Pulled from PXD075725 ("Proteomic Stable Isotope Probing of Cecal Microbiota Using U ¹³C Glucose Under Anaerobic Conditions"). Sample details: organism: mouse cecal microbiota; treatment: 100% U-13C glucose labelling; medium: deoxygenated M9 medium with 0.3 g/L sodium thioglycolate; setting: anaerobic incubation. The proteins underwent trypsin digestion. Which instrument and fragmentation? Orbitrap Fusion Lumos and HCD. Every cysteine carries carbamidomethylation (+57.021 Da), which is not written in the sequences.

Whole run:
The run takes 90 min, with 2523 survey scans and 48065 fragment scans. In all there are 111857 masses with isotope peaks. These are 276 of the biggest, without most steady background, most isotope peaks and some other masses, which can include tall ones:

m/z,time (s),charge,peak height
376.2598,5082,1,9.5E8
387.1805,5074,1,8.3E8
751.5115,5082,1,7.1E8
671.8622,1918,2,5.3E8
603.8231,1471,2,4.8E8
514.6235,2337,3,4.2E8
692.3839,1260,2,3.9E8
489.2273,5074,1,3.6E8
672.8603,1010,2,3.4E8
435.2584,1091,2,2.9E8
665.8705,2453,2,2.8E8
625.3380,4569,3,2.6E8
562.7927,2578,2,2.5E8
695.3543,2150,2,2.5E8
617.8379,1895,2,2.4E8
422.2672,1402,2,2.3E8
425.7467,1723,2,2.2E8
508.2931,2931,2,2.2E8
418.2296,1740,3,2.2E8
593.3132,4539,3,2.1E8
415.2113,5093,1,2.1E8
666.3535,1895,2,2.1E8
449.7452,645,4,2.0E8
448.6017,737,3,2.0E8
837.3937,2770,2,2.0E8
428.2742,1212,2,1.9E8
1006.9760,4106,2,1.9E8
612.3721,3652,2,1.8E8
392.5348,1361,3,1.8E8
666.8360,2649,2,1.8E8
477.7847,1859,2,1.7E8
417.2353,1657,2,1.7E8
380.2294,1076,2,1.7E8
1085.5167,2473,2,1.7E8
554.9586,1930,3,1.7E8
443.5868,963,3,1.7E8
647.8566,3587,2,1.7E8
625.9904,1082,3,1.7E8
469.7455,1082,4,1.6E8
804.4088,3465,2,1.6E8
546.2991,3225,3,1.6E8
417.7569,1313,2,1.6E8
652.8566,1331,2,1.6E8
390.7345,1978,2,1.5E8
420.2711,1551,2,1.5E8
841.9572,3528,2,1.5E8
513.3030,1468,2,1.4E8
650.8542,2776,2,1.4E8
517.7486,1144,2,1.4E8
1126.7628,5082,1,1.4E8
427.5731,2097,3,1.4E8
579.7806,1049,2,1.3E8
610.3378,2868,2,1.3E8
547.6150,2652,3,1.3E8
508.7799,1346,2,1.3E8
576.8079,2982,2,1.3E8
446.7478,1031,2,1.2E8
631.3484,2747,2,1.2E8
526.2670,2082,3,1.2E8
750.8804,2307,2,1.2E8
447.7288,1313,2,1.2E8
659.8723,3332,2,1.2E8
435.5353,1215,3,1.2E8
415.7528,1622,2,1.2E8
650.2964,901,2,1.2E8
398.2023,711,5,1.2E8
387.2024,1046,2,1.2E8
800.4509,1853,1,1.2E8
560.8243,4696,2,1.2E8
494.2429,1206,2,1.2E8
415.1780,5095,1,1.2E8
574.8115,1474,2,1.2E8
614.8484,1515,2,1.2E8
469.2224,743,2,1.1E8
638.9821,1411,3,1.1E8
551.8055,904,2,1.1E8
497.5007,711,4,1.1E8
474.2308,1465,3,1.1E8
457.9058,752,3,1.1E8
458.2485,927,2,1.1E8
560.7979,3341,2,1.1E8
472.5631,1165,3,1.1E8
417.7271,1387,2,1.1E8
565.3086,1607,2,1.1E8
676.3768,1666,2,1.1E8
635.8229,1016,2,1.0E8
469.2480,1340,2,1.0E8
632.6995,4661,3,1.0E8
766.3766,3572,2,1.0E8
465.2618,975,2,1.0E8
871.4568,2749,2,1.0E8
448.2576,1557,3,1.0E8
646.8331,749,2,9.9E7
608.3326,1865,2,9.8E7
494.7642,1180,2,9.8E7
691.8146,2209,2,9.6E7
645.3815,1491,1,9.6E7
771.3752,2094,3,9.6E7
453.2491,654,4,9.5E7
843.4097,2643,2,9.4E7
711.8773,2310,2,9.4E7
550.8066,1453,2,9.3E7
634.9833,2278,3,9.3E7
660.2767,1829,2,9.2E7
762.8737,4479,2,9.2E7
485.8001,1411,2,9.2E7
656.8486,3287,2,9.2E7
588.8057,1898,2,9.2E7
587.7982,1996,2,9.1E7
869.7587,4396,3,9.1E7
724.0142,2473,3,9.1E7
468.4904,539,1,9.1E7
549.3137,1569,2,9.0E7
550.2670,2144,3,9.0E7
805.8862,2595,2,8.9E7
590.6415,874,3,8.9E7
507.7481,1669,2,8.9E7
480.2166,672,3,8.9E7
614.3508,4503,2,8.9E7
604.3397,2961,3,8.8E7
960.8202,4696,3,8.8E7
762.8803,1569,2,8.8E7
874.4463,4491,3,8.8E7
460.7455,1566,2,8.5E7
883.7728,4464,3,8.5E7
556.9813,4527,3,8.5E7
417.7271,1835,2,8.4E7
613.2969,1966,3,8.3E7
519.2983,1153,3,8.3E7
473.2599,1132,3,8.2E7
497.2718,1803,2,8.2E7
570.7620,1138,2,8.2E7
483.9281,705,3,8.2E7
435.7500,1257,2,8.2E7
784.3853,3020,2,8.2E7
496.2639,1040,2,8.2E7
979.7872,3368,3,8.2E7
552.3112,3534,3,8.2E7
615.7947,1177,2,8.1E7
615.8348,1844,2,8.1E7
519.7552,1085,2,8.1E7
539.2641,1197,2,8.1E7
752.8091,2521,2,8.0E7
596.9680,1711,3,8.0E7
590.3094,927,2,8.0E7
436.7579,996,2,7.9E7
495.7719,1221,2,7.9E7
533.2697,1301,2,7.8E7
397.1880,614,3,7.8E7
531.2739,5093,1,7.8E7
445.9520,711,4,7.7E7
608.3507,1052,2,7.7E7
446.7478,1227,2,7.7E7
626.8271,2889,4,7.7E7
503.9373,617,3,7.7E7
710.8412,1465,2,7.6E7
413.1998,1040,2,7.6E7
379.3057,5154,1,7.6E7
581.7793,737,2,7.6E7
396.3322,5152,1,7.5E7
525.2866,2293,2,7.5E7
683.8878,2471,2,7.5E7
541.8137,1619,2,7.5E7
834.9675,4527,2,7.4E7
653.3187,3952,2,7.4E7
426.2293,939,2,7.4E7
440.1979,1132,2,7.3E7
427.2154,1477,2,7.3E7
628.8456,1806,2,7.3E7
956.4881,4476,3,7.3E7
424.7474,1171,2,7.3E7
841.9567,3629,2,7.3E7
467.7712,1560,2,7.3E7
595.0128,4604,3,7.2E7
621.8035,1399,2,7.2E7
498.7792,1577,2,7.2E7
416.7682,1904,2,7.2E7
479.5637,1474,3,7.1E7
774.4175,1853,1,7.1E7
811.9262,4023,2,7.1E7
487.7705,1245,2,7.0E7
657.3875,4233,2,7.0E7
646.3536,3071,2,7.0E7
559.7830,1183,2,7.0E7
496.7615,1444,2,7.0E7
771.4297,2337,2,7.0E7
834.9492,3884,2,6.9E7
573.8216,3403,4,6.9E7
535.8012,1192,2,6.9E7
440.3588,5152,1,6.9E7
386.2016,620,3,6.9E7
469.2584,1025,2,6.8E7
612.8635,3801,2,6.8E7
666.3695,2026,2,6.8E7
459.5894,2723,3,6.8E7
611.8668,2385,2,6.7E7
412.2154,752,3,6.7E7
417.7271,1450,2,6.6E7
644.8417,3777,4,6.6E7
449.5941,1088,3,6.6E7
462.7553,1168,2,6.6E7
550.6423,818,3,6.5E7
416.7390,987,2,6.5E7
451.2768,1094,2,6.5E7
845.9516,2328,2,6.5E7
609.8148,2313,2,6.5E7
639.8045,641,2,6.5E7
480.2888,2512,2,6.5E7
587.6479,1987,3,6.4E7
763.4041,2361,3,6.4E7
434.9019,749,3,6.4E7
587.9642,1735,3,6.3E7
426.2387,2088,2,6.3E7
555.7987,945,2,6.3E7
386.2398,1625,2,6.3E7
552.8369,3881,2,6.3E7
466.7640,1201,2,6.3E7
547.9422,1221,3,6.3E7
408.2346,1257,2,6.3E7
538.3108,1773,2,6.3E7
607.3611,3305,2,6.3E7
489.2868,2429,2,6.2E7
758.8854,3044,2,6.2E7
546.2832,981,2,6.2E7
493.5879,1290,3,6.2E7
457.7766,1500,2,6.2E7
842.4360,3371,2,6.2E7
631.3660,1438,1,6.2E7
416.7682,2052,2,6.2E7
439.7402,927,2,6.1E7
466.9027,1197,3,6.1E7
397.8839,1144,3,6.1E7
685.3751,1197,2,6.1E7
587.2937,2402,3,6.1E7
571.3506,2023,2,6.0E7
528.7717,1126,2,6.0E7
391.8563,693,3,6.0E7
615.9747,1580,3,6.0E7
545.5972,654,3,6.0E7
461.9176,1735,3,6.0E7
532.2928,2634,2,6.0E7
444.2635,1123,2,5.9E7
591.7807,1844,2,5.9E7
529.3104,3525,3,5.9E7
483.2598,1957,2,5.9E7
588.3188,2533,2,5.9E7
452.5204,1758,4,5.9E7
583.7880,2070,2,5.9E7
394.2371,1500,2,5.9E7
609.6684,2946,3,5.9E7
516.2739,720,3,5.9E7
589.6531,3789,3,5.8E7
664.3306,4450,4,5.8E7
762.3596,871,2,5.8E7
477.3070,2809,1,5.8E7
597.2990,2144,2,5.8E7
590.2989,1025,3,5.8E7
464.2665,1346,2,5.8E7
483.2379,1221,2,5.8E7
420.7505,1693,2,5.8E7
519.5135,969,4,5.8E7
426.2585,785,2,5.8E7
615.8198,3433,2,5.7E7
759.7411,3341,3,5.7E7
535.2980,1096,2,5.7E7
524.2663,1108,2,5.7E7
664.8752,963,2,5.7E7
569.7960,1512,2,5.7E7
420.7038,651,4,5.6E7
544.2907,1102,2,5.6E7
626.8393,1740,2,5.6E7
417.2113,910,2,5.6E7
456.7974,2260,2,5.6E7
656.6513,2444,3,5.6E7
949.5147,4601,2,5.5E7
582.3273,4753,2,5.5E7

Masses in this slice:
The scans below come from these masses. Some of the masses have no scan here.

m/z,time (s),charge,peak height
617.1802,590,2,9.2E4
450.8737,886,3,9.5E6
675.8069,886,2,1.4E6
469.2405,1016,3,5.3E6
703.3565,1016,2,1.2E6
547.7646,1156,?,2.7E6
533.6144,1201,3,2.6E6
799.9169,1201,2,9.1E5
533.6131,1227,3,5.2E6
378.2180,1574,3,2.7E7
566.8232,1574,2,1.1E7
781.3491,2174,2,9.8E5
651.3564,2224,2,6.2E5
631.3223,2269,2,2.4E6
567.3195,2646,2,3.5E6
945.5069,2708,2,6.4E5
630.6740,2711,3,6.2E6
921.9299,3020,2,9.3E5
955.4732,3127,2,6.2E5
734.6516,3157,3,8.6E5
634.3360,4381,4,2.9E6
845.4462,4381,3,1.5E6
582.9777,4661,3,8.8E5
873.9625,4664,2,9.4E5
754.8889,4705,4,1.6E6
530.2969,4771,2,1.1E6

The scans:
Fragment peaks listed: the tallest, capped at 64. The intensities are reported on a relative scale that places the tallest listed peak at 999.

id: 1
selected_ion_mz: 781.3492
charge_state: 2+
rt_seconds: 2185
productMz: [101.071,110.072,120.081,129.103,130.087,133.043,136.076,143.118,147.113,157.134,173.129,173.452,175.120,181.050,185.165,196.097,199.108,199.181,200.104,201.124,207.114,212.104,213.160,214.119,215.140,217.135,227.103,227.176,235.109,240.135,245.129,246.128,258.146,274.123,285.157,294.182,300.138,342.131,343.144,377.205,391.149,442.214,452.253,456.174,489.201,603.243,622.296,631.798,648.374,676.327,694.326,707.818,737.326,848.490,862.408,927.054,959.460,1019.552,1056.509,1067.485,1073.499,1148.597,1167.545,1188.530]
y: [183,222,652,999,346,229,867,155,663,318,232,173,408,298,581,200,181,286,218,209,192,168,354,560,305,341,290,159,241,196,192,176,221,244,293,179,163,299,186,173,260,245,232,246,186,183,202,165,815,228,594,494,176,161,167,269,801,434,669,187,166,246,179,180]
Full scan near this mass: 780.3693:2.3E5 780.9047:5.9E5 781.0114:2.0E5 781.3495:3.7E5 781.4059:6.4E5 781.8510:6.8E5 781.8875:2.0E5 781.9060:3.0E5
Assigned peaks: y_1 = 147.113 | y_3 = 377.205 | y_6 = 676.327 | y_7 = 862.408 | y_8 = 959.460 | y_9 = 1073.499 | y_10 = 1188.530 | y_12^2+ = 707.818 | b_2 = 245.129 | b_4 = 489.201 | b_5 = 603.243 | y_1-18 = 129.103 | y_1-17 = 130.087 | y_2-18 = 258.146 | a_2 = 217.135 | internal PED = 342.131 | internal PEDN = 456.174 | imm(F) = 120.081
Peptide candidates: {"FPEDNPWNNATEK": "very strong"}

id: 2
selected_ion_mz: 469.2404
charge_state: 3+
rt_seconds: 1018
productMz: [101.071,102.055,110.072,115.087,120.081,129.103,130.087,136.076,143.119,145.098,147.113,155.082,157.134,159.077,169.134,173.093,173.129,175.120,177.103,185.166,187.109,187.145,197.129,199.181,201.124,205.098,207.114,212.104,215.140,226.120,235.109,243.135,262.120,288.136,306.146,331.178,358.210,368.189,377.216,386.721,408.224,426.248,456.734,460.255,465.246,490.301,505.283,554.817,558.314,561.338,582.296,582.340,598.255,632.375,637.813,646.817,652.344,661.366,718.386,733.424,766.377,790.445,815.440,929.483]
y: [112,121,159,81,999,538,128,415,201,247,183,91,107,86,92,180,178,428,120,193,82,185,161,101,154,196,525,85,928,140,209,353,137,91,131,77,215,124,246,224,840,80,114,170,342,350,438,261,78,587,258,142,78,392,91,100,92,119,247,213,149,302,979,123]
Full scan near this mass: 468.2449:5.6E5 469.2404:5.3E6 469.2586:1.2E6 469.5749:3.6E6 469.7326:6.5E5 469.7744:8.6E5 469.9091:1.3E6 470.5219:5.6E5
Assigned peaks: y_1 = 175.120 | y_6 = 661.366 | y_7 = 718.386 | y_8 = 815.440 | y_8^2+ = 408.224 | y_9 = 929.483 | y_9^2+ = 465.246 | y_11^2+ = 582.296 | y_12^2+ = 646.817 | b_2 = 243.135 | y_9-17^2+ = 456.734 | y_12-18^2+ = 637.813 | a_2 = 215.140 | internal PGG = 212.104 | imm(E) = 102.055 | imm(F) = 120.081
Peptide candidates: {"LESFNPGGSVKDR": "moderate", "IESFNPGGSVKDR": "very weak"}
These differ only by I and L, which have the same mass.
Probably mixed in: FGTAAITTR/2 at m/z 469.26, with b_2 = 205.098 | b_3 = 306.146 | y_3 = 377.216 | y_4 = 490.301 | y_5 = 561.338 | y_6 = 632.375 | y_7 = 733.424 | y_8 = 790.445

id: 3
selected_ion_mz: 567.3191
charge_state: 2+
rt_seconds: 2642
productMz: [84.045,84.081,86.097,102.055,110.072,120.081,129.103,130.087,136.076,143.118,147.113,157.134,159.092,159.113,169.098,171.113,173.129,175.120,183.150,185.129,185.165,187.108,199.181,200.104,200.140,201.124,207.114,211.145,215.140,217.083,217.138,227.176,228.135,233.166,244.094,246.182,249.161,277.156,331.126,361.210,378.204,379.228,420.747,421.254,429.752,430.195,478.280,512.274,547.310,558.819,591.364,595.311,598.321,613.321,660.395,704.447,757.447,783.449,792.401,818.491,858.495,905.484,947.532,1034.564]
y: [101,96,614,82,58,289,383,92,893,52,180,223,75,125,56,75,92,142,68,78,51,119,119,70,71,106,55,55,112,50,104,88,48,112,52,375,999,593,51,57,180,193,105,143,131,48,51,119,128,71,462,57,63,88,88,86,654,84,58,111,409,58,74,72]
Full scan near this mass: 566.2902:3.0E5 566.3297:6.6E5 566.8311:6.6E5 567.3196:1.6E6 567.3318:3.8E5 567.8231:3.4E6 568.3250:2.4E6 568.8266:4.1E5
Assigned peaks: y_1 = 175.120 | y_3 = 421.254 | y_5 = 591.364 | y_6 = 704.447 | y_7 = 818.491 | y_8 = 947.532 | y_9 = 1034.564 | b_2 = 187.108 | b_4 = 430.195 | b_2-18 = 169.098 | a_2 = 159.113 | internal SEN = 331.126 | imm(E-18) = 84.045 | imm(L/I) = 86.097 | imm(E) = 102.055 | imm(F) = 120.081
Peptide candidates: {"VSENIGIFVR": "very strong"}
Probably mixed in: YLTPLSVDVK/2 at m/z 567.82, with y_1 = 147.113 | y_2 = 246.182 | b_2 = 277.156 | y_3 = 361.210 | b_3 = 378.204 | y_5 = 547.310 | y_6 = 660.395 | y_7 = 757.447 | y_8 = 858.495

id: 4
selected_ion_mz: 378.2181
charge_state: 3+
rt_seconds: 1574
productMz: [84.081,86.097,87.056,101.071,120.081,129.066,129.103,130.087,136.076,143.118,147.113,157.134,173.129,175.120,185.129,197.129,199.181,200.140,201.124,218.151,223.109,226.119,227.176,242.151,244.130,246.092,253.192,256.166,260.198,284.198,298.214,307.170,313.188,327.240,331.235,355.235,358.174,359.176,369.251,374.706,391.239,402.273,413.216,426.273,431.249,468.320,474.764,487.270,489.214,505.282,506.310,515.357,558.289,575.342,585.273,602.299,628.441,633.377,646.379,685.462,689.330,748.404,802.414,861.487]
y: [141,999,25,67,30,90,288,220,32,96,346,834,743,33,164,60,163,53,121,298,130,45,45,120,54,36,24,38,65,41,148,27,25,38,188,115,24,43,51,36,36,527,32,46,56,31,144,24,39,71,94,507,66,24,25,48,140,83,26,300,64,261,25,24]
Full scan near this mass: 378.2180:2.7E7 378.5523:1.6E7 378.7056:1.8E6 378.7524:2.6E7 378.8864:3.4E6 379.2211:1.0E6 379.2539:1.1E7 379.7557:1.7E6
Assigned peaks: y_1 = 147.113 | y_2 = 260.198 | y_3 = 391.239 | y_4 = 505.282 | y_5 = 633.377 | y_6 = 748.404 | y_6^2+ = 374.706 | y_7 = 861.487 | y_7^2+ = 431.249 | y_8^2+ = 474.764 | b_2 = 185.129 | y_1-18 = 129.103 | y_1-17 = 130.087 | y_4-18 = 487.270 | a_2 = 157.134 | internal DKN = 358.174 | internal NML = 359.176 | internal DKNM = 489.214 | imm(K-17) = 84.081 | imm(L/I) = 86.097 | imm(N) = 87.056
Peptide candidates: {"AISLDKNMLK": "very strong"}

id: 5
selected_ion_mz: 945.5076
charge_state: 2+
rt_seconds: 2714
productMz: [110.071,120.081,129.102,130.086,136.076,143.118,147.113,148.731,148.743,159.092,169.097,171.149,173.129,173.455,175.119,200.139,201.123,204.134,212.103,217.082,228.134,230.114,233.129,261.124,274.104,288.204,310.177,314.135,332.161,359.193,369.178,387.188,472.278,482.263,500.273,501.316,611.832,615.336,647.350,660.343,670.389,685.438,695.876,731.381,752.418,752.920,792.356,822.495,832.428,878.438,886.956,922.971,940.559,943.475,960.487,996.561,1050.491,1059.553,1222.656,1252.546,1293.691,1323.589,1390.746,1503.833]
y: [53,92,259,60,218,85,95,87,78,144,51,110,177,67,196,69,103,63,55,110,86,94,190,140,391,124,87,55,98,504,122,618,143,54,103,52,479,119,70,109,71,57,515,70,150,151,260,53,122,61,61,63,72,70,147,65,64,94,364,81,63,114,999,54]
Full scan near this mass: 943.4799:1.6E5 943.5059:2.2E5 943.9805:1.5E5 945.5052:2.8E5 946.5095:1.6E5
Assigned peaks: y_1 = 175.119 | y_2 = 288.204 | y_5 = 501.316 | y_7 = 685.438 | y_8 = 822.495 | y_10 = 996.561 | y_12 = 1222.656 | y_12^2+ = 611.832 | y_13 = 1293.691 | y_13^2+ = 647.350 | y_14 = 1390.746 | y_14^2+ = 695.876 | y_15 = 1503.833 | y_15^2+ = 752.418 | b_2 = 217.082 | b_3 = 274.104 | b_4 = 387.188 | b_5 = 500.273 | b_4-18 = 369.178 | b_5-18 = 482.263 | a_4 = 359.193 | a_5 = 472.278 | internal PA = 169.097 | internal PES = 314.135 | imm(H) = 110.071 | y_15^2+ M+1 = 752.920
Peptide candidates: {"SEGIIPAPESSHAIAAAIR": "very strong"}

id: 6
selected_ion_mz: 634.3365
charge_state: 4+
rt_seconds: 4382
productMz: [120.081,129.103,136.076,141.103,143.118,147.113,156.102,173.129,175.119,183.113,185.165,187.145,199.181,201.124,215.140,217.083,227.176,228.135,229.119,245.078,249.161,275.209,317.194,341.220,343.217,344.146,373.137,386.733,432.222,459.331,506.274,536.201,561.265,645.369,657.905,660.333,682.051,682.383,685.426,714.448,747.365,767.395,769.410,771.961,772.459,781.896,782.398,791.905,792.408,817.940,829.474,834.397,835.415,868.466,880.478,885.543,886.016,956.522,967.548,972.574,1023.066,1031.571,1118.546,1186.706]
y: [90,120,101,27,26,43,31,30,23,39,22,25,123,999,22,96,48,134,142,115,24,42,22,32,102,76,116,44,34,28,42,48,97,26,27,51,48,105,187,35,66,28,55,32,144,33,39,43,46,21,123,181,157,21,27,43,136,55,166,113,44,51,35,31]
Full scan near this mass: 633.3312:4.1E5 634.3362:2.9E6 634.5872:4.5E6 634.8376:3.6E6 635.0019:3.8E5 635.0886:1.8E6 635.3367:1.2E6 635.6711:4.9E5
Assigned peaks: y_1 = 147.113 | y_2 = 275.209 | y_4 = 459.331 | y_6 = 685.426 | y_6^2+ = 343.217 | y_7 = 772.459 | y_7^2+ = 386.733 | y_8 = 885.543 | y_9 = 972.574 | y_11 = 1186.706 | y_12^2+ = 657.905 | y_13^2+ = 714.448 | y_14^2+ = 771.961 | y_15^2+ = 829.474 | y_16^2+ = 886.016 | y_17^2+ = 967.548 | y_17^3+ = 645.369 | y_18^2+ = 1031.571 | y_20^3+ = 769.410 | b_2 = 229.119 | b_3 = 344.146 | y_1-18 = 129.103 | y_18-17^2+ = 1023.066 | a_2 = 201.124 | internal TL-28 = 187.145 | internal TL = 215.140 | internal DE-28 = 217.083 | internal DE = 245.078 | internal DEQ = 373.137 | internal DEQY = 536.201 | imm(Y) = 136.076
Peptide candidates: {"DIDEQYLDDIKTLSLSPEAIKK": "very strong"}

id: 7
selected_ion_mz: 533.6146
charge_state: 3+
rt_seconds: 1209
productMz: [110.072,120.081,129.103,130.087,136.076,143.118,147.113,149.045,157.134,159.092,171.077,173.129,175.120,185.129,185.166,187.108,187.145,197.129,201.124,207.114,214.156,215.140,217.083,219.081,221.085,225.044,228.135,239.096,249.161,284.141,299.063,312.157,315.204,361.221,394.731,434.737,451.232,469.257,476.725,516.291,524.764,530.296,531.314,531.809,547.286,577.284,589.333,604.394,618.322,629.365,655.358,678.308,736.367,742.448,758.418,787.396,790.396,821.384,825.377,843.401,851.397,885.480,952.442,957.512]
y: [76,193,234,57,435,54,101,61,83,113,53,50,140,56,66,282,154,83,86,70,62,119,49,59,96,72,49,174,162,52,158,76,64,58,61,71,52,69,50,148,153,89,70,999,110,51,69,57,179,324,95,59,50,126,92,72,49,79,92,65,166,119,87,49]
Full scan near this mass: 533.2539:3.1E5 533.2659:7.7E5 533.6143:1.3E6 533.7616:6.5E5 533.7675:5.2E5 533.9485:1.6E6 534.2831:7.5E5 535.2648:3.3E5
Assigned peaks: y_1 = 147.113 | y_5 = 547.286 | y_6 = 618.322 | y_8^2+ = 451.232 | y_1-18 = 129.103 | y_1-17 = 130.087 | imm(W) = 159.092
Peptide candidates: {"NNVKIEPWAAQNSK": "strong"}

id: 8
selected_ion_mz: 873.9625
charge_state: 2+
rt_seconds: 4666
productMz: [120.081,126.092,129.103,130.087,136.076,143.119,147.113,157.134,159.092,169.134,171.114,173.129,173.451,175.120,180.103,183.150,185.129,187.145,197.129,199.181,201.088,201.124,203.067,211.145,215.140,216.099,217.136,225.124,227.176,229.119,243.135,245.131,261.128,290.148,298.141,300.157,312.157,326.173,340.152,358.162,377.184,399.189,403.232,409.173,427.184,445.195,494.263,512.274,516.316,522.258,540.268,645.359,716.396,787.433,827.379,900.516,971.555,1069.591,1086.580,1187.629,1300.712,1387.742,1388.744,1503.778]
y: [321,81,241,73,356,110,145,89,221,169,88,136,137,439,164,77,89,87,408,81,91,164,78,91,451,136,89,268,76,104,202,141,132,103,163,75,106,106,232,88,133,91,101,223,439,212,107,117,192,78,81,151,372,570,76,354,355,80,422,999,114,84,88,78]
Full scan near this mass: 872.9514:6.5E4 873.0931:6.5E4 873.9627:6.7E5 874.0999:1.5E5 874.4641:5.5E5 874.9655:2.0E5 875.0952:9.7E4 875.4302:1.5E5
Assigned peaks: y_1 = 175.120 | y_2 = 290.148 | y_3 = 403.232 | y_4 = 516.316 | y_5 = 645.359 | y_6 = 716.396 | y_7 = 787.433 | y_8 = 900.516 | y_9 = 971.555 | y_10 = 1086.580 | y_11 = 1187.629 | y_12 = 1300.712 | y_13 = 1387.742 | b_2 = 243.135 | b_3 = 358.162 | b_4 = 445.195 | b_2-18 = 225.124 | b_3-18 = 340.152 | b_4-18 = 427.184 | b_5-18 = 540.268 | b_8-18 = 827.379 | a_2 = 215.140 | internal AL-28 = 157.134 | internal SI-28 = 173.129 | internal AL = 185.129 | internal LI-28 = 199.181 | internal AE = 201.088 | internal SI = 201.124 | internal DS = 203.067 | internal LI = 227.176 | internal LD = 229.119 | internal DAL = 300.157 | y_13 M+1 = 1388.744
Peptide candidates: {"ELDSITDALAAELIDR picked at isotope +2": "strong"}

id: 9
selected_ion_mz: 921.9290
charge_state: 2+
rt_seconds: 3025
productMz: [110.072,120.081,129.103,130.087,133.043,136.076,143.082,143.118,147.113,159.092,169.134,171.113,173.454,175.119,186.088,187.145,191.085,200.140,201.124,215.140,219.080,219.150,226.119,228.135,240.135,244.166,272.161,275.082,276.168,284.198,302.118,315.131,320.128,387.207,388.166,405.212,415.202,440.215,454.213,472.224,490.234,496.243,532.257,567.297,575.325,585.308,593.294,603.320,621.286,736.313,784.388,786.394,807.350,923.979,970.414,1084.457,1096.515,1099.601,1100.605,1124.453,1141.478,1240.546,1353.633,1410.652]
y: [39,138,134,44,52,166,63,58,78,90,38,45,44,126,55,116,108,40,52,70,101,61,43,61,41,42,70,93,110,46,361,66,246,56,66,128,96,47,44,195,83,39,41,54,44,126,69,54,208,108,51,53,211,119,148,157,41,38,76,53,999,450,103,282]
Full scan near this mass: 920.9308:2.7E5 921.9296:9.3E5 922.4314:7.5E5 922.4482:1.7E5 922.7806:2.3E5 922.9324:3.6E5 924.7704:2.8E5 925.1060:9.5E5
Assigned peaks: y_1 = 175.119 | y_2 = 276.168 | y_3 = 405.212 | y_5 = 621.286 | y_6 = 736.313 | y_7 = 807.350 | y_8 = 970.414 | y_9 = 1084.457 | y_10 = 1141.478 | y_11 = 1240.546 | y_12 = 1353.633 | y_13 = 1410.652 | b_2 = 219.080 | b_3 = 320.128 | b_5 = 490.234 | b_6 = 603.320 | y_10-17 = 1124.453 | b_3-18 = 302.118 | b_4-18 = 415.202 | b_5-18 = 472.224 | b_6-18 = 585.308 | a_2 = 191.085 | a_6 = 575.325 | internal IG-28 = 143.118 | internal IG = 171.113 | internal TI-28 = 187.145 | internal TI = 215.140 | internal TIG = 272.161 | internal IGL = 284.198 | imm(Y) = 136.076
Peptide candidates: {"SMTIGLVGNYADTDETR": "very strong"}

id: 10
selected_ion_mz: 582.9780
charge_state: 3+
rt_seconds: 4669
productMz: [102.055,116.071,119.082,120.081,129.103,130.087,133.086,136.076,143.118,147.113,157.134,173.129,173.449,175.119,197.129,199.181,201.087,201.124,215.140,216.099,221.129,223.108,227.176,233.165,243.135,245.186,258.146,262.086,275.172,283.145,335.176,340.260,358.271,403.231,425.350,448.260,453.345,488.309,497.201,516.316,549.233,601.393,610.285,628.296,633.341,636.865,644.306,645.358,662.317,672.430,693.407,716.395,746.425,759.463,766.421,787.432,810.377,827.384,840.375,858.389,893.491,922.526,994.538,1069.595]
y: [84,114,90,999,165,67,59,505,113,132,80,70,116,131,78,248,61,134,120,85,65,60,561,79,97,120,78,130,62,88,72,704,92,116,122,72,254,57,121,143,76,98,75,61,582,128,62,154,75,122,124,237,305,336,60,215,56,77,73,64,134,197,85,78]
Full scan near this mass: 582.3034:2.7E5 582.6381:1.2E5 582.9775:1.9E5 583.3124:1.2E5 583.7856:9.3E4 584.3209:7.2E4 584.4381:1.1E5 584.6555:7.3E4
Assigned peaks: y_1 = 175.119 | y_3 = 403.231 | y_4 = 516.316 | y_5 = 645.358 | y_6 = 716.395 | y_7 = 787.432 | b_2 = 243.135 | b_8-18 = 827.384 | a_1 = 102.055 | a_2 = 215.140
Peptide candidates: {"ELDSITDALAAELIDR picked at isotope +2": "strong"}

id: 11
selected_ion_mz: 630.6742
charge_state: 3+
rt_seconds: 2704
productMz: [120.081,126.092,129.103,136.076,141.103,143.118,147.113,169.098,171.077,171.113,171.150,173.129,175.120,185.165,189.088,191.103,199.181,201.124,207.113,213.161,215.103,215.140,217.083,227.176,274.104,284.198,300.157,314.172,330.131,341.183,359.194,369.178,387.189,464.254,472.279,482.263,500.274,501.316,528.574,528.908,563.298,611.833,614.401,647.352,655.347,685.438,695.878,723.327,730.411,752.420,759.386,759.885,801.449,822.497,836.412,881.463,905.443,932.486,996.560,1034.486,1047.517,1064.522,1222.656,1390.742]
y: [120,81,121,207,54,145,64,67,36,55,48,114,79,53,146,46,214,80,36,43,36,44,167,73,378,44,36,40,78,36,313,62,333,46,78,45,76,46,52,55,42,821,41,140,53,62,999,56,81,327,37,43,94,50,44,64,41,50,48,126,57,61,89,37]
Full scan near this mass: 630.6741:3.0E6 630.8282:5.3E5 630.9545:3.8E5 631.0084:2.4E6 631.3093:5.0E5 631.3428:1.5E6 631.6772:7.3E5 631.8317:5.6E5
Same neutral mass as scan 5, at another charge and at about the same time. The peaks in common include that scan's y_8, y_10, y_12, y_12^2+, y_13^2+, y_14, y_14^2+ and y_15^2+.
Assigned peaks: y_1 = 175.120 | y_5 = 501.316 | y_6 = 614.401 | y_7 = 685.438 | y_8 = 822.497 | y_10 = 996.560 | y_12 = 1222.656 | y_12^2+ = 611.833 | y_13^2+ = 647.352 | y_14 = 1390.742 | y_14^2+ = 695.878 | y_15^2+ = 752.420 | b_2 = 217.083 | b_3 = 274.104 | b_4 = 387.189 | b_5 = 500.274 | b_4-18 = 369.178 | b_5-18 = 482.263 | a_2 = 189.088 | a_4 = 359.194 | a_5 = 472.279 | internal PA-28 = 141.103 | internal GI-28 = 143.118 | internal PA = 169.098 | internal GI = 171.113 | internal II-28 = 199.181 | internal II = 227.176 | internal GII = 284.198 | internal EGI = 300.157
Peptide candidates: {"SEGIIPAPESSHAIAAAIR": "very strong"}

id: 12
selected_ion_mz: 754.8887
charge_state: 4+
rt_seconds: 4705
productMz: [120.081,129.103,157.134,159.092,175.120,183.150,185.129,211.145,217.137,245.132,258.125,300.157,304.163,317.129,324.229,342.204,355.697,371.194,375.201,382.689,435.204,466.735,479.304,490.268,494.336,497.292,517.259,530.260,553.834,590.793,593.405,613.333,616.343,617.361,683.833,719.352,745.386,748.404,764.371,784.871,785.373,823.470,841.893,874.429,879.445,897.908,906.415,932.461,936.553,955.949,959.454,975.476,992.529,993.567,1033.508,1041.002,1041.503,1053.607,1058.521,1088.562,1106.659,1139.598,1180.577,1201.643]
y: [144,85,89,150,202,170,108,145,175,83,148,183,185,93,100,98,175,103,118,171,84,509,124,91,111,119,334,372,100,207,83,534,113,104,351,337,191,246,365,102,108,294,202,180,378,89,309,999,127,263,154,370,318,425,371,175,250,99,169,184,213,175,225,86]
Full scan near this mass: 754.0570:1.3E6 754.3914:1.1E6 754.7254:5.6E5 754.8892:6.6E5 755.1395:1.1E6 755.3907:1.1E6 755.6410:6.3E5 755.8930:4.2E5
Assigned peaks: y_1 = 175.120 | y_2 = 304.163 | y_4 = 530.260 | y_6 = 764.371 | y_6^2+ = 382.689 | y_8 = 932.461 | y_8^2+ = 466.735 | y_9 = 1033.508 | y_9^2+ = 517.259 | y_10 = 1180.577 | y_10^2+ = 590.793 | y_11^2+ = 683.833 | y_12^2+ = 719.352 | y_13^2+ = 784.871 | y_14^2+ = 841.893 | y_15^2+ = 906.415 | y_16^2+ = 955.949 | y_18^2+ = 1041.002 | b_6 = 613.333 | b_7^2+ = 355.697 | b_8 = 823.470 | b_9 = 936.553 | b_10 = 993.567 | b_10^2+ = 497.292 | b_11 = 1106.659 | b_11^2+ = 553.834 | b_18^2+ = 992.529 | y_15-17^2+ = 897.908 | internal PI-28 = 183.150 | internal PI = 211.145 | internal AW = 258.125 | internal NMA = 317.129 | internal PIL = 324.229 | internal IVE = 342.204 | internal WFT = 435.204 | internal PILGI = 494.336 | internal PILGIV = 593.405 | imm(F) = 120.081 | imm(W) = 159.092 | y_13^2+ M+1 = 785.373 | y_18^2+ M+1 = 1041.503
Peptide candidates: {"GDKVNVPILGIVENMAWFTPAPHPEER": "very strong"}

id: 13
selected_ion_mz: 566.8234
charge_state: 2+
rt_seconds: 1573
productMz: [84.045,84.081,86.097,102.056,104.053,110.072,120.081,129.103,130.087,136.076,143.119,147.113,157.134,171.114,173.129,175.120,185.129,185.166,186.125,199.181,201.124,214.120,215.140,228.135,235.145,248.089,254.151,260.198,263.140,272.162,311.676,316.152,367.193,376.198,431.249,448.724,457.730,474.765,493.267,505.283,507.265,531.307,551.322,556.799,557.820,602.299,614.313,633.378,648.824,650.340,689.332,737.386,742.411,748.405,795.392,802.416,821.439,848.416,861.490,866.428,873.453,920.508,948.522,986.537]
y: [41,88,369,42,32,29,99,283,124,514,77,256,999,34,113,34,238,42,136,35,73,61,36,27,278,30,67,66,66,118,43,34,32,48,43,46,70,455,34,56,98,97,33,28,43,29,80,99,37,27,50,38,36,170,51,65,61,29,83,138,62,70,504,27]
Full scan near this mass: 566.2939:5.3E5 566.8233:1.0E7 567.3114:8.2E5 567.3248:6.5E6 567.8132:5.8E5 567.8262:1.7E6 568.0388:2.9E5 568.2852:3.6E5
Same neutral mass as scan 4, at another charge and at about the same time. Shared peaks include scan 4's y_1, y_2, y_4, y_5, y_6, y_7, y_7^2+ and y_8^2+.
Assigned peaks: y_1 = 147.113 | y_2 = 260.198 | y_4 = 505.283 | y_5 = 633.378 | y_6 = 748.405 | y_7 = 861.490 | y_7^2+ = 431.249 | y_8 = 948.522 | y_8^2+ = 474.765 | y_9^2+ = 531.307 | b_2 = 185.129 | b_3 = 272.162 | b_7 = 742.411 | b_8 = 873.453 | b_9 = 986.537 | y_1-18 = 129.103 | y_1-17 = 130.087 | b_3-18 = 254.151 | a_2 = 157.134 | p-18^2+ = 557.820 | internal IS-28 = 173.129 | internal IS = 201.124 | internal SLD = 316.152 | imm(K-17) = 84.081 | imm(L/I) = 86.097 | imm(M) = 104.053
Peptide candidates: {"AISLDKNMLK": "very strong"}

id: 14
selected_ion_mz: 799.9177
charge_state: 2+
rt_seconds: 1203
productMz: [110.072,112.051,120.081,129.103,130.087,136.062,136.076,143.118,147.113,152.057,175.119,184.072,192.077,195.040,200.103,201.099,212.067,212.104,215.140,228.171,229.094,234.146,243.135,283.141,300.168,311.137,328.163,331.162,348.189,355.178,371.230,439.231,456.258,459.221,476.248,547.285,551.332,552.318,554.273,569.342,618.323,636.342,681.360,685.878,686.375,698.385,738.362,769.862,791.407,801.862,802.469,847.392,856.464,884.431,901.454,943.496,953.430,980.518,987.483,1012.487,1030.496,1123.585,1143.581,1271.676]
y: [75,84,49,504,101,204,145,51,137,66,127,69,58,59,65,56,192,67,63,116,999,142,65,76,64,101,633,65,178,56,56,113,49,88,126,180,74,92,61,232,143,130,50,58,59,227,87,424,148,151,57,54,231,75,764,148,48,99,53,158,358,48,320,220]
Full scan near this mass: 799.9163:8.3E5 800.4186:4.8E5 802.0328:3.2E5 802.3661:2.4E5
The same neutral mass as scan 7, at another charge and at about the same time. The peaks in common include that scan's y_1, y_5 and y_6.
Assigned peaks: y_1 = 147.113 | y_2 = 234.146 | y_3 = 348.189 | y_4 = 476.248 | y_5 = 547.285 | y_6 = 618.323 | y_8 = 901.454 | y_9 = 1030.496 | y_10 = 1143.581 | y_11 = 1271.676 | y_11^2+ = 636.342 | y_12^2+ = 685.878 | b_2 = 229.094 | b_3 = 328.163 | b_4 = 456.258 | b_5 = 569.342 | b_6 = 698.385 | b_10 = 1123.585 | y_1-18 = 129.103 | y_1-17 = 130.087 | y_3-17 = 331.162 | y_4-17 = 459.221 | y_8-17 = 884.431 | y_9-18 = 1012.487 | b_2-17 = 212.067 | b_3-17 = 311.137 | b_4-17 = 439.231 | b_5-18 = 551.332 | b_5-17 = 552.318 | b_6-17 = 681.360 | a_2 = 201.099 | a_3 = 300.168 | p-17^2+ = 791.407 | internal AQ = 200.103 | internal IE-28 = 215.140 | internal VK = 228.171 | internal IE = 243.135 | internal PWA = 355.178 | internal KIE = 371.230 | internal PWAAQ = 554.273 | y_12^2+ M+1 = 686.375
Peptide candidates: {"NNVKIEPWAAQNSK": "very strong"}

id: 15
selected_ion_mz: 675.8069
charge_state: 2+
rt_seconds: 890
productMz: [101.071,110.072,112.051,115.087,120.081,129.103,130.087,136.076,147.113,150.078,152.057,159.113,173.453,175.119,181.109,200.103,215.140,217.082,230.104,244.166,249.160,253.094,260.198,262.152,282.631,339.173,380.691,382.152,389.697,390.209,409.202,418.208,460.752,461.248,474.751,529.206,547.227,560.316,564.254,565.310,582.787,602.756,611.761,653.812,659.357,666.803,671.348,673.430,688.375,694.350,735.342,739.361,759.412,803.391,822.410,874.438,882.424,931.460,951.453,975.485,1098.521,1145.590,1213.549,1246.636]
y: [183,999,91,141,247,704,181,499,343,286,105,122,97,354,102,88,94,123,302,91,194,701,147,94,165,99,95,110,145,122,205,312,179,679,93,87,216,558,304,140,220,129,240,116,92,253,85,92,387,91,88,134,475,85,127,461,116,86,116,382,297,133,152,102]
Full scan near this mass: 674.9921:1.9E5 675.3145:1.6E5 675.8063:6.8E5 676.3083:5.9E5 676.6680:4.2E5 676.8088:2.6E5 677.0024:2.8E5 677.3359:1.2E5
Assigned peaks: y_1 = 147.113 | y_4 = 565.310 | y_5 = 694.350 | y_6 = 822.410 | y_7 = 951.453 | y_8 = 1098.521 | y_9 = 1213.549 | b_2 = 253.094 | b_4 = 529.206 | b_9^2+ = 602.756 | y_1-18 = 129.103 | y_1-17 = 130.087 | b_3-18 = 382.152 | p-18^2+ = 666.803 | imm(Q) = 101.071 | imm(H) = 110.072 | imm(F) = 120.081
Peptide candidates: {"HDFEQEFRDK": "very strong"}

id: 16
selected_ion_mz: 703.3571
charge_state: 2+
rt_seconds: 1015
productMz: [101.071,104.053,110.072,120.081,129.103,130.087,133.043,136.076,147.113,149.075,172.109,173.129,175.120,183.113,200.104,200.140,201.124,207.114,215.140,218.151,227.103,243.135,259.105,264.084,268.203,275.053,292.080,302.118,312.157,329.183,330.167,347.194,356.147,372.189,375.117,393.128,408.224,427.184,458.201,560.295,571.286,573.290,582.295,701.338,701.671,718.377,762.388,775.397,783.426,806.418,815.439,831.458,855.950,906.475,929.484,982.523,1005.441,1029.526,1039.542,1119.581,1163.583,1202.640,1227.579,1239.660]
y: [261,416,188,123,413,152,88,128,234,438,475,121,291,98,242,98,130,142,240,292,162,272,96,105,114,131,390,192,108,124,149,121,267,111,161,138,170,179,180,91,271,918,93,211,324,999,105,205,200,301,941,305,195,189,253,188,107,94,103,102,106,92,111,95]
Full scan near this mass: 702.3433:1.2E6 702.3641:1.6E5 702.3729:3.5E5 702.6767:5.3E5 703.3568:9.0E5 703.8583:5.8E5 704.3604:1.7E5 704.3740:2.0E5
Assigned peaks: y_1 = 175.120 | y_8 = 815.439 | y_8^2+ = 408.224 | y_9 = 929.484 | y_11 = 1163.583 | y_11^2+ = 582.295 | b_2 = 243.135 | b_3 = 330.167 | y_11-18^2+ = 573.290 | b_3-18 = 312.157 | a_2 = 215.140 | imm(F) = 120.081
Peptide candidates: {"LESFNPGGSVKDR": "moderate", "IESFNPGGSVKDR": "very weak"}
These differ only by I and L, which have the same mass.

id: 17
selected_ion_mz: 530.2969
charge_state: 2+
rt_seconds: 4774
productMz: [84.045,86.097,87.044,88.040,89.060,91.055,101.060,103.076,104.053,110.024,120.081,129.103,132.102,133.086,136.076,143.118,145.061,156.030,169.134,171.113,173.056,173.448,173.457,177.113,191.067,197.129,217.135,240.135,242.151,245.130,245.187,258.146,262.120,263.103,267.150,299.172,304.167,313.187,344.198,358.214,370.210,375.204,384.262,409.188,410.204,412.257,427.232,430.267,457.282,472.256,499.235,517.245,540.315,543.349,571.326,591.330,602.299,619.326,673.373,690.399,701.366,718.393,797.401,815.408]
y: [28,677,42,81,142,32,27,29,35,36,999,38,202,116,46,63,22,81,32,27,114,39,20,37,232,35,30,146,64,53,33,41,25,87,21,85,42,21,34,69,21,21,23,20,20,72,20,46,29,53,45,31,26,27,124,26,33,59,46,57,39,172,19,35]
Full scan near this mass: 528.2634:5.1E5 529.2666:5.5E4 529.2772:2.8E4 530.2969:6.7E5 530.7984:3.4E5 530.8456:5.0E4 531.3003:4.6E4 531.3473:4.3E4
Assigned peaks: y_1 = 132.102 | y_2 = 245.187 | y_4 = 430.267 | y_5 = 543.349 | b_2 = 145.061 | b_3 = 258.146 | b_6 = 517.245 | b_9 = 815.408 | y_4-18 = 412.257 | b_3-18 = 240.135 | b_6-18 = 499.235 | b_9-18 = 797.401 | internal GAI = 242.151 | internal IQG = 299.172 | internal AIQ = 313.187 | internal GAIQ = 370.210 | imm(Q-17) = 84.045 | imm(L/I) = 86.097 | imm(M) = 104.053
Peptide candidates: {"GSLMGAIQGLL": "very strong"}

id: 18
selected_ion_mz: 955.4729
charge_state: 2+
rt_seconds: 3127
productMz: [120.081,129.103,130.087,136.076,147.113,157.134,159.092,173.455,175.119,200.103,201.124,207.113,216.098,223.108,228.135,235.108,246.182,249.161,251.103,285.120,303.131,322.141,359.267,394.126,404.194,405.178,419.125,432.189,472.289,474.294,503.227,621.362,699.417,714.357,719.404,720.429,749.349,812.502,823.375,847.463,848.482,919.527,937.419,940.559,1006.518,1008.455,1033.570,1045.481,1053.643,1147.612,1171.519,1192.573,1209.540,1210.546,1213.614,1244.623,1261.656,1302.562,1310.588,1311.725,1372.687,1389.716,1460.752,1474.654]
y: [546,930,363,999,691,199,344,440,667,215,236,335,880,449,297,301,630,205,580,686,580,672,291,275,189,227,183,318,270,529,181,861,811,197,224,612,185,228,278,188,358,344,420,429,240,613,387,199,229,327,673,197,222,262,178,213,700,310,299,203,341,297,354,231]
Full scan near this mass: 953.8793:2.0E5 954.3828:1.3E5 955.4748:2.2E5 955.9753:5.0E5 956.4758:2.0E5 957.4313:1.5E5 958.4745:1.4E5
Assigned peaks: y_1 = 147.113 | y_2 = 246.182 | y_3 = 359.267 | y_4 = 474.294 | y_5 = 621.362 | y_6 = 720.429 | y_7 = 848.482 | y_8 = 919.527 | y_9 = 1033.570 | y_10 = 1147.612 | y_11 = 1261.656 | y_12 = 1389.716 | y_13 = 1460.752 | b_2 = 216.098 | b_3 = 303.131 | y_1-18 = 129.103 | y_1-17 = 130.087 | y_11-17 = 1244.623 | y_12-17 = 1372.687 | b_3-18 = 285.120 | b_4-18 = 432.189 | b_5-18 = 503.227 | internal AQ = 200.103 | internal SF-28 = 207.113 | internal QV = 228.135 | internal SF = 235.108 | imm(F) = 120.081
Peptide candidates: {"TNSFAQNNNAQVFDIVK": "very strong"}

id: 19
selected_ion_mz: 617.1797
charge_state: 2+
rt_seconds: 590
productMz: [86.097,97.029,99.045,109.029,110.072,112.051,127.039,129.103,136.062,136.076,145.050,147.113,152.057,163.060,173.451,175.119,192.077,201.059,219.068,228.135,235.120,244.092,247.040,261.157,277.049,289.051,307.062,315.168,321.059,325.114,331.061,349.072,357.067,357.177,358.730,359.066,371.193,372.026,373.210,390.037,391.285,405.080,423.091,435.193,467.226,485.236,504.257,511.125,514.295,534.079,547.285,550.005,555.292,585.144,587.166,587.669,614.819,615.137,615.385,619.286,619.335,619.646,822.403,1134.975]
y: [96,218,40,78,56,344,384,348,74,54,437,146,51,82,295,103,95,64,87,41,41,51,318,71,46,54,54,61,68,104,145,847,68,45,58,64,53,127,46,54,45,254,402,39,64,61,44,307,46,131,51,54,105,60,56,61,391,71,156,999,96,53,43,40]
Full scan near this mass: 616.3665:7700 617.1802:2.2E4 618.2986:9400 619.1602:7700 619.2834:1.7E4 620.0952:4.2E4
Assigned peaks: -
Peptide candidates: not identified

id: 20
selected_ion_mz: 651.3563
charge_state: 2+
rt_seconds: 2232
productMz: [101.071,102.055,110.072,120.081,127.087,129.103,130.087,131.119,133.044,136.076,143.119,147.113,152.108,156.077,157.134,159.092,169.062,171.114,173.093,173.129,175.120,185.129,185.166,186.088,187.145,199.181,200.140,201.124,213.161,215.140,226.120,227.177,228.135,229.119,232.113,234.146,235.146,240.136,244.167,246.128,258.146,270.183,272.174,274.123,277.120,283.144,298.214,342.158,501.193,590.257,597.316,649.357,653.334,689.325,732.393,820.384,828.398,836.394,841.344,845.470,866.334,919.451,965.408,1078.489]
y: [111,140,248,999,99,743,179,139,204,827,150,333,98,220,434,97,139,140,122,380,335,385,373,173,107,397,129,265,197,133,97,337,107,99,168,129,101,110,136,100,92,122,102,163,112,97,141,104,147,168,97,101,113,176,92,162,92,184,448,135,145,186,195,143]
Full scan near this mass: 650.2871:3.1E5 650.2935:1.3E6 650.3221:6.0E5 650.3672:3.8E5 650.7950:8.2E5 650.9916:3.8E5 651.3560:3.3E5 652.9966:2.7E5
Assigned peaks: y_1 = 175.120 | y_7 = 820.384 | y_8 = 919.451 | b_2 = 171.114 | b_3 = 270.183 | a_2 = 143.119
Peptide candidates: {"LGVIVDTSDNIR": "moderate"}

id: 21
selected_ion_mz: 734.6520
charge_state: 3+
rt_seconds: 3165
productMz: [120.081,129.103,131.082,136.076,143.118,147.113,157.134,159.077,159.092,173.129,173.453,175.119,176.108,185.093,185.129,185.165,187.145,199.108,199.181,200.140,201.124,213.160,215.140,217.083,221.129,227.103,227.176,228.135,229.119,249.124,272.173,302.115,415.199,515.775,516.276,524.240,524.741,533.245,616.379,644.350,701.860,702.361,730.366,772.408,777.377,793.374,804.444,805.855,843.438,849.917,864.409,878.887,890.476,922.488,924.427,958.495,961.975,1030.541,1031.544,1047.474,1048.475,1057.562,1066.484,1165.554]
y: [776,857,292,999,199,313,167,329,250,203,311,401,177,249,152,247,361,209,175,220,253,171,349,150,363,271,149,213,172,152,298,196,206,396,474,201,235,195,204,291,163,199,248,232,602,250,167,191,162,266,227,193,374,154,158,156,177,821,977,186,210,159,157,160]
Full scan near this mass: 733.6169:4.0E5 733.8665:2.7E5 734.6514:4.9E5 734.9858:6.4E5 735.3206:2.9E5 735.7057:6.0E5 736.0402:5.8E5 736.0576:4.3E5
Assigned peaks: y_1 = 175.119 | y_14^2+ = 878.887 | b_2 = 159.077 | a_2 = 131.082 | imm(F) = 120.081 | imm(Y) = 136.076
Peptide candidates: {"SAASEFFTYYSDHPSSSYR": "weak"}

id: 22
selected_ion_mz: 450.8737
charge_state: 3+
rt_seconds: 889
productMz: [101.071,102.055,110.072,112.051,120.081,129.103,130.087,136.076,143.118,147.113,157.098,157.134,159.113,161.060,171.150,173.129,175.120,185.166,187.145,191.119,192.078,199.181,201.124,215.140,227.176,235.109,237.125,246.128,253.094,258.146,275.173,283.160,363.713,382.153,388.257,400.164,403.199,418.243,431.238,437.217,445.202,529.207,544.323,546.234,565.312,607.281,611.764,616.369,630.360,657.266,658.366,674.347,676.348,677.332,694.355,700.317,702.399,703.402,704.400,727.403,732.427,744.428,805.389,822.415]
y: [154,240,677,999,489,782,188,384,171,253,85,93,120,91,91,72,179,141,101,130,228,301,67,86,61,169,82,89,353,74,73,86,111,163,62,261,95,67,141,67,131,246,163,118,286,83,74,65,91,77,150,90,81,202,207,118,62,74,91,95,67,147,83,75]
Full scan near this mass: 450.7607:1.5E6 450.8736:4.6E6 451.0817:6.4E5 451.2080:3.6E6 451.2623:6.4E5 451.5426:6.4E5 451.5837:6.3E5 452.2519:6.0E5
Same neutral mass as scan 15, at another charge and at about the same time. The peaks in common include that scan's b_2, b_4, y_1, y_4, y_5 and y_6.
Assigned peaks: y_1 = 147.113 | y_3 = 418.243 | y_4 = 565.312 | y_4^2+ = 283.160 | y_5 = 694.355 | y_6 = 822.415 | y_9^2+ = 607.281 | b_2 = 253.094 | b_3 = 400.164 | b_4 = 529.207 | b_5 = 657.266 | y_1-18 = 129.103 | y_1-17 = 130.087 | y_5-18 = 676.348 | y_5-17 = 677.332 | y_6-17 = 805.389 | y_6-17^2+ = 403.199 | b_3-18 = 382.153 | p-17^3+ = 445.202 | imm(Q) = 101.071 | imm(E) = 102.055 | imm(H) = 110.072 | imm(F) = 120.081
Peptide candidates: {"HDFEQEFRDK": "very strong"}

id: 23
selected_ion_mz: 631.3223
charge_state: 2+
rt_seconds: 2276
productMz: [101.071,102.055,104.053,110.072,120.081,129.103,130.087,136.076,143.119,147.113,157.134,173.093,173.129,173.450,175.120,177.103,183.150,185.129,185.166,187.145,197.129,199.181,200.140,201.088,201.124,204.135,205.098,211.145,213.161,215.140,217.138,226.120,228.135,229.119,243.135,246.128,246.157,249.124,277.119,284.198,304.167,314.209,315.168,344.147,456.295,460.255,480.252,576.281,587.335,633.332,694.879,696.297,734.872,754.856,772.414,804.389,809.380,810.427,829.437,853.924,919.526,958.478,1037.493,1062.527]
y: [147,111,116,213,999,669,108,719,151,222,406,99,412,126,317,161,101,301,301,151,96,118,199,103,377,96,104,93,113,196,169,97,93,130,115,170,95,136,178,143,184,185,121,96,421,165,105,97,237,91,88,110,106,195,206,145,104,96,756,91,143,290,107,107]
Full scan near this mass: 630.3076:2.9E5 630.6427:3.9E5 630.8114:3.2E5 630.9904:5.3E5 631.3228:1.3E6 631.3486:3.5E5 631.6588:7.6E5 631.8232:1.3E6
Assigned peaks: y_1 = 175.120 | y_2 = 246.157 | y_4 = 456.295 | y_5 = 587.335 | y_7 = 772.414 | y_8 = 829.437 | y_9 = 958.478 | b_3 = 304.167 | a_2 = 129.103 | imm(Q) = 101.071 | imm(E) = 102.055 | imm(M) = 104.053 | imm(F) = 120.081
Peptide candidates: {"VGFEGGQMPLAR": "very strong"}

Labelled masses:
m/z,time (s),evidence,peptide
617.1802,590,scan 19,unknown
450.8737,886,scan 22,HDFEQEFRDK
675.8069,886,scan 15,HDFEQEFRDK
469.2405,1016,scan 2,LESFNPGGSVKDR (I or L uncertain)
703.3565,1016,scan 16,LESFNPGGSVKDR (I or L uncertain)
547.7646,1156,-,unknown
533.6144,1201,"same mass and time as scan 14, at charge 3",NNVKIEPWAAQNSK
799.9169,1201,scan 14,NNVKIEPWAAQNSK
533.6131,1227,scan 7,NNVKIEPWAAQNSK
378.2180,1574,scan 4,AISLDKNMLK
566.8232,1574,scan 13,AISLDKNMLK
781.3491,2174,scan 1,FPEDNPWNNATEK
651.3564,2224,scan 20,LGVIVDTSDNIR (uncertain)
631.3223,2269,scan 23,VGFEGGQMPLAR
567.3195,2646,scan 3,VSENIGIFVR
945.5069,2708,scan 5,SEGIIPAPESSHAIAAAIR
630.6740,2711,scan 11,SEGIIPAPESSHAIAAAIR
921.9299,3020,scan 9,SMTIGLVGNYADTDETR
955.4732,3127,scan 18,TNSFAQNNNAQVFDIVK
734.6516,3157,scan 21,SAASEFFTYYSDHPSSSYR (uncertain)
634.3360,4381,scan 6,DIDEQYLDDIKTLSLSPEAIKK
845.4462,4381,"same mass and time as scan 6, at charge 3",DIDEQYLDDIKTLSLSPEAIKK
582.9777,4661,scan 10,ELDSITDALAAELIDR picked at isotope +2
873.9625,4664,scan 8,ELDSITDALAAELIDR picked at isotope +2
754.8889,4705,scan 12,GDKVNVPILGIVENMAWFTPAPHPEER
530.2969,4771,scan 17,GSLMGAIQGLL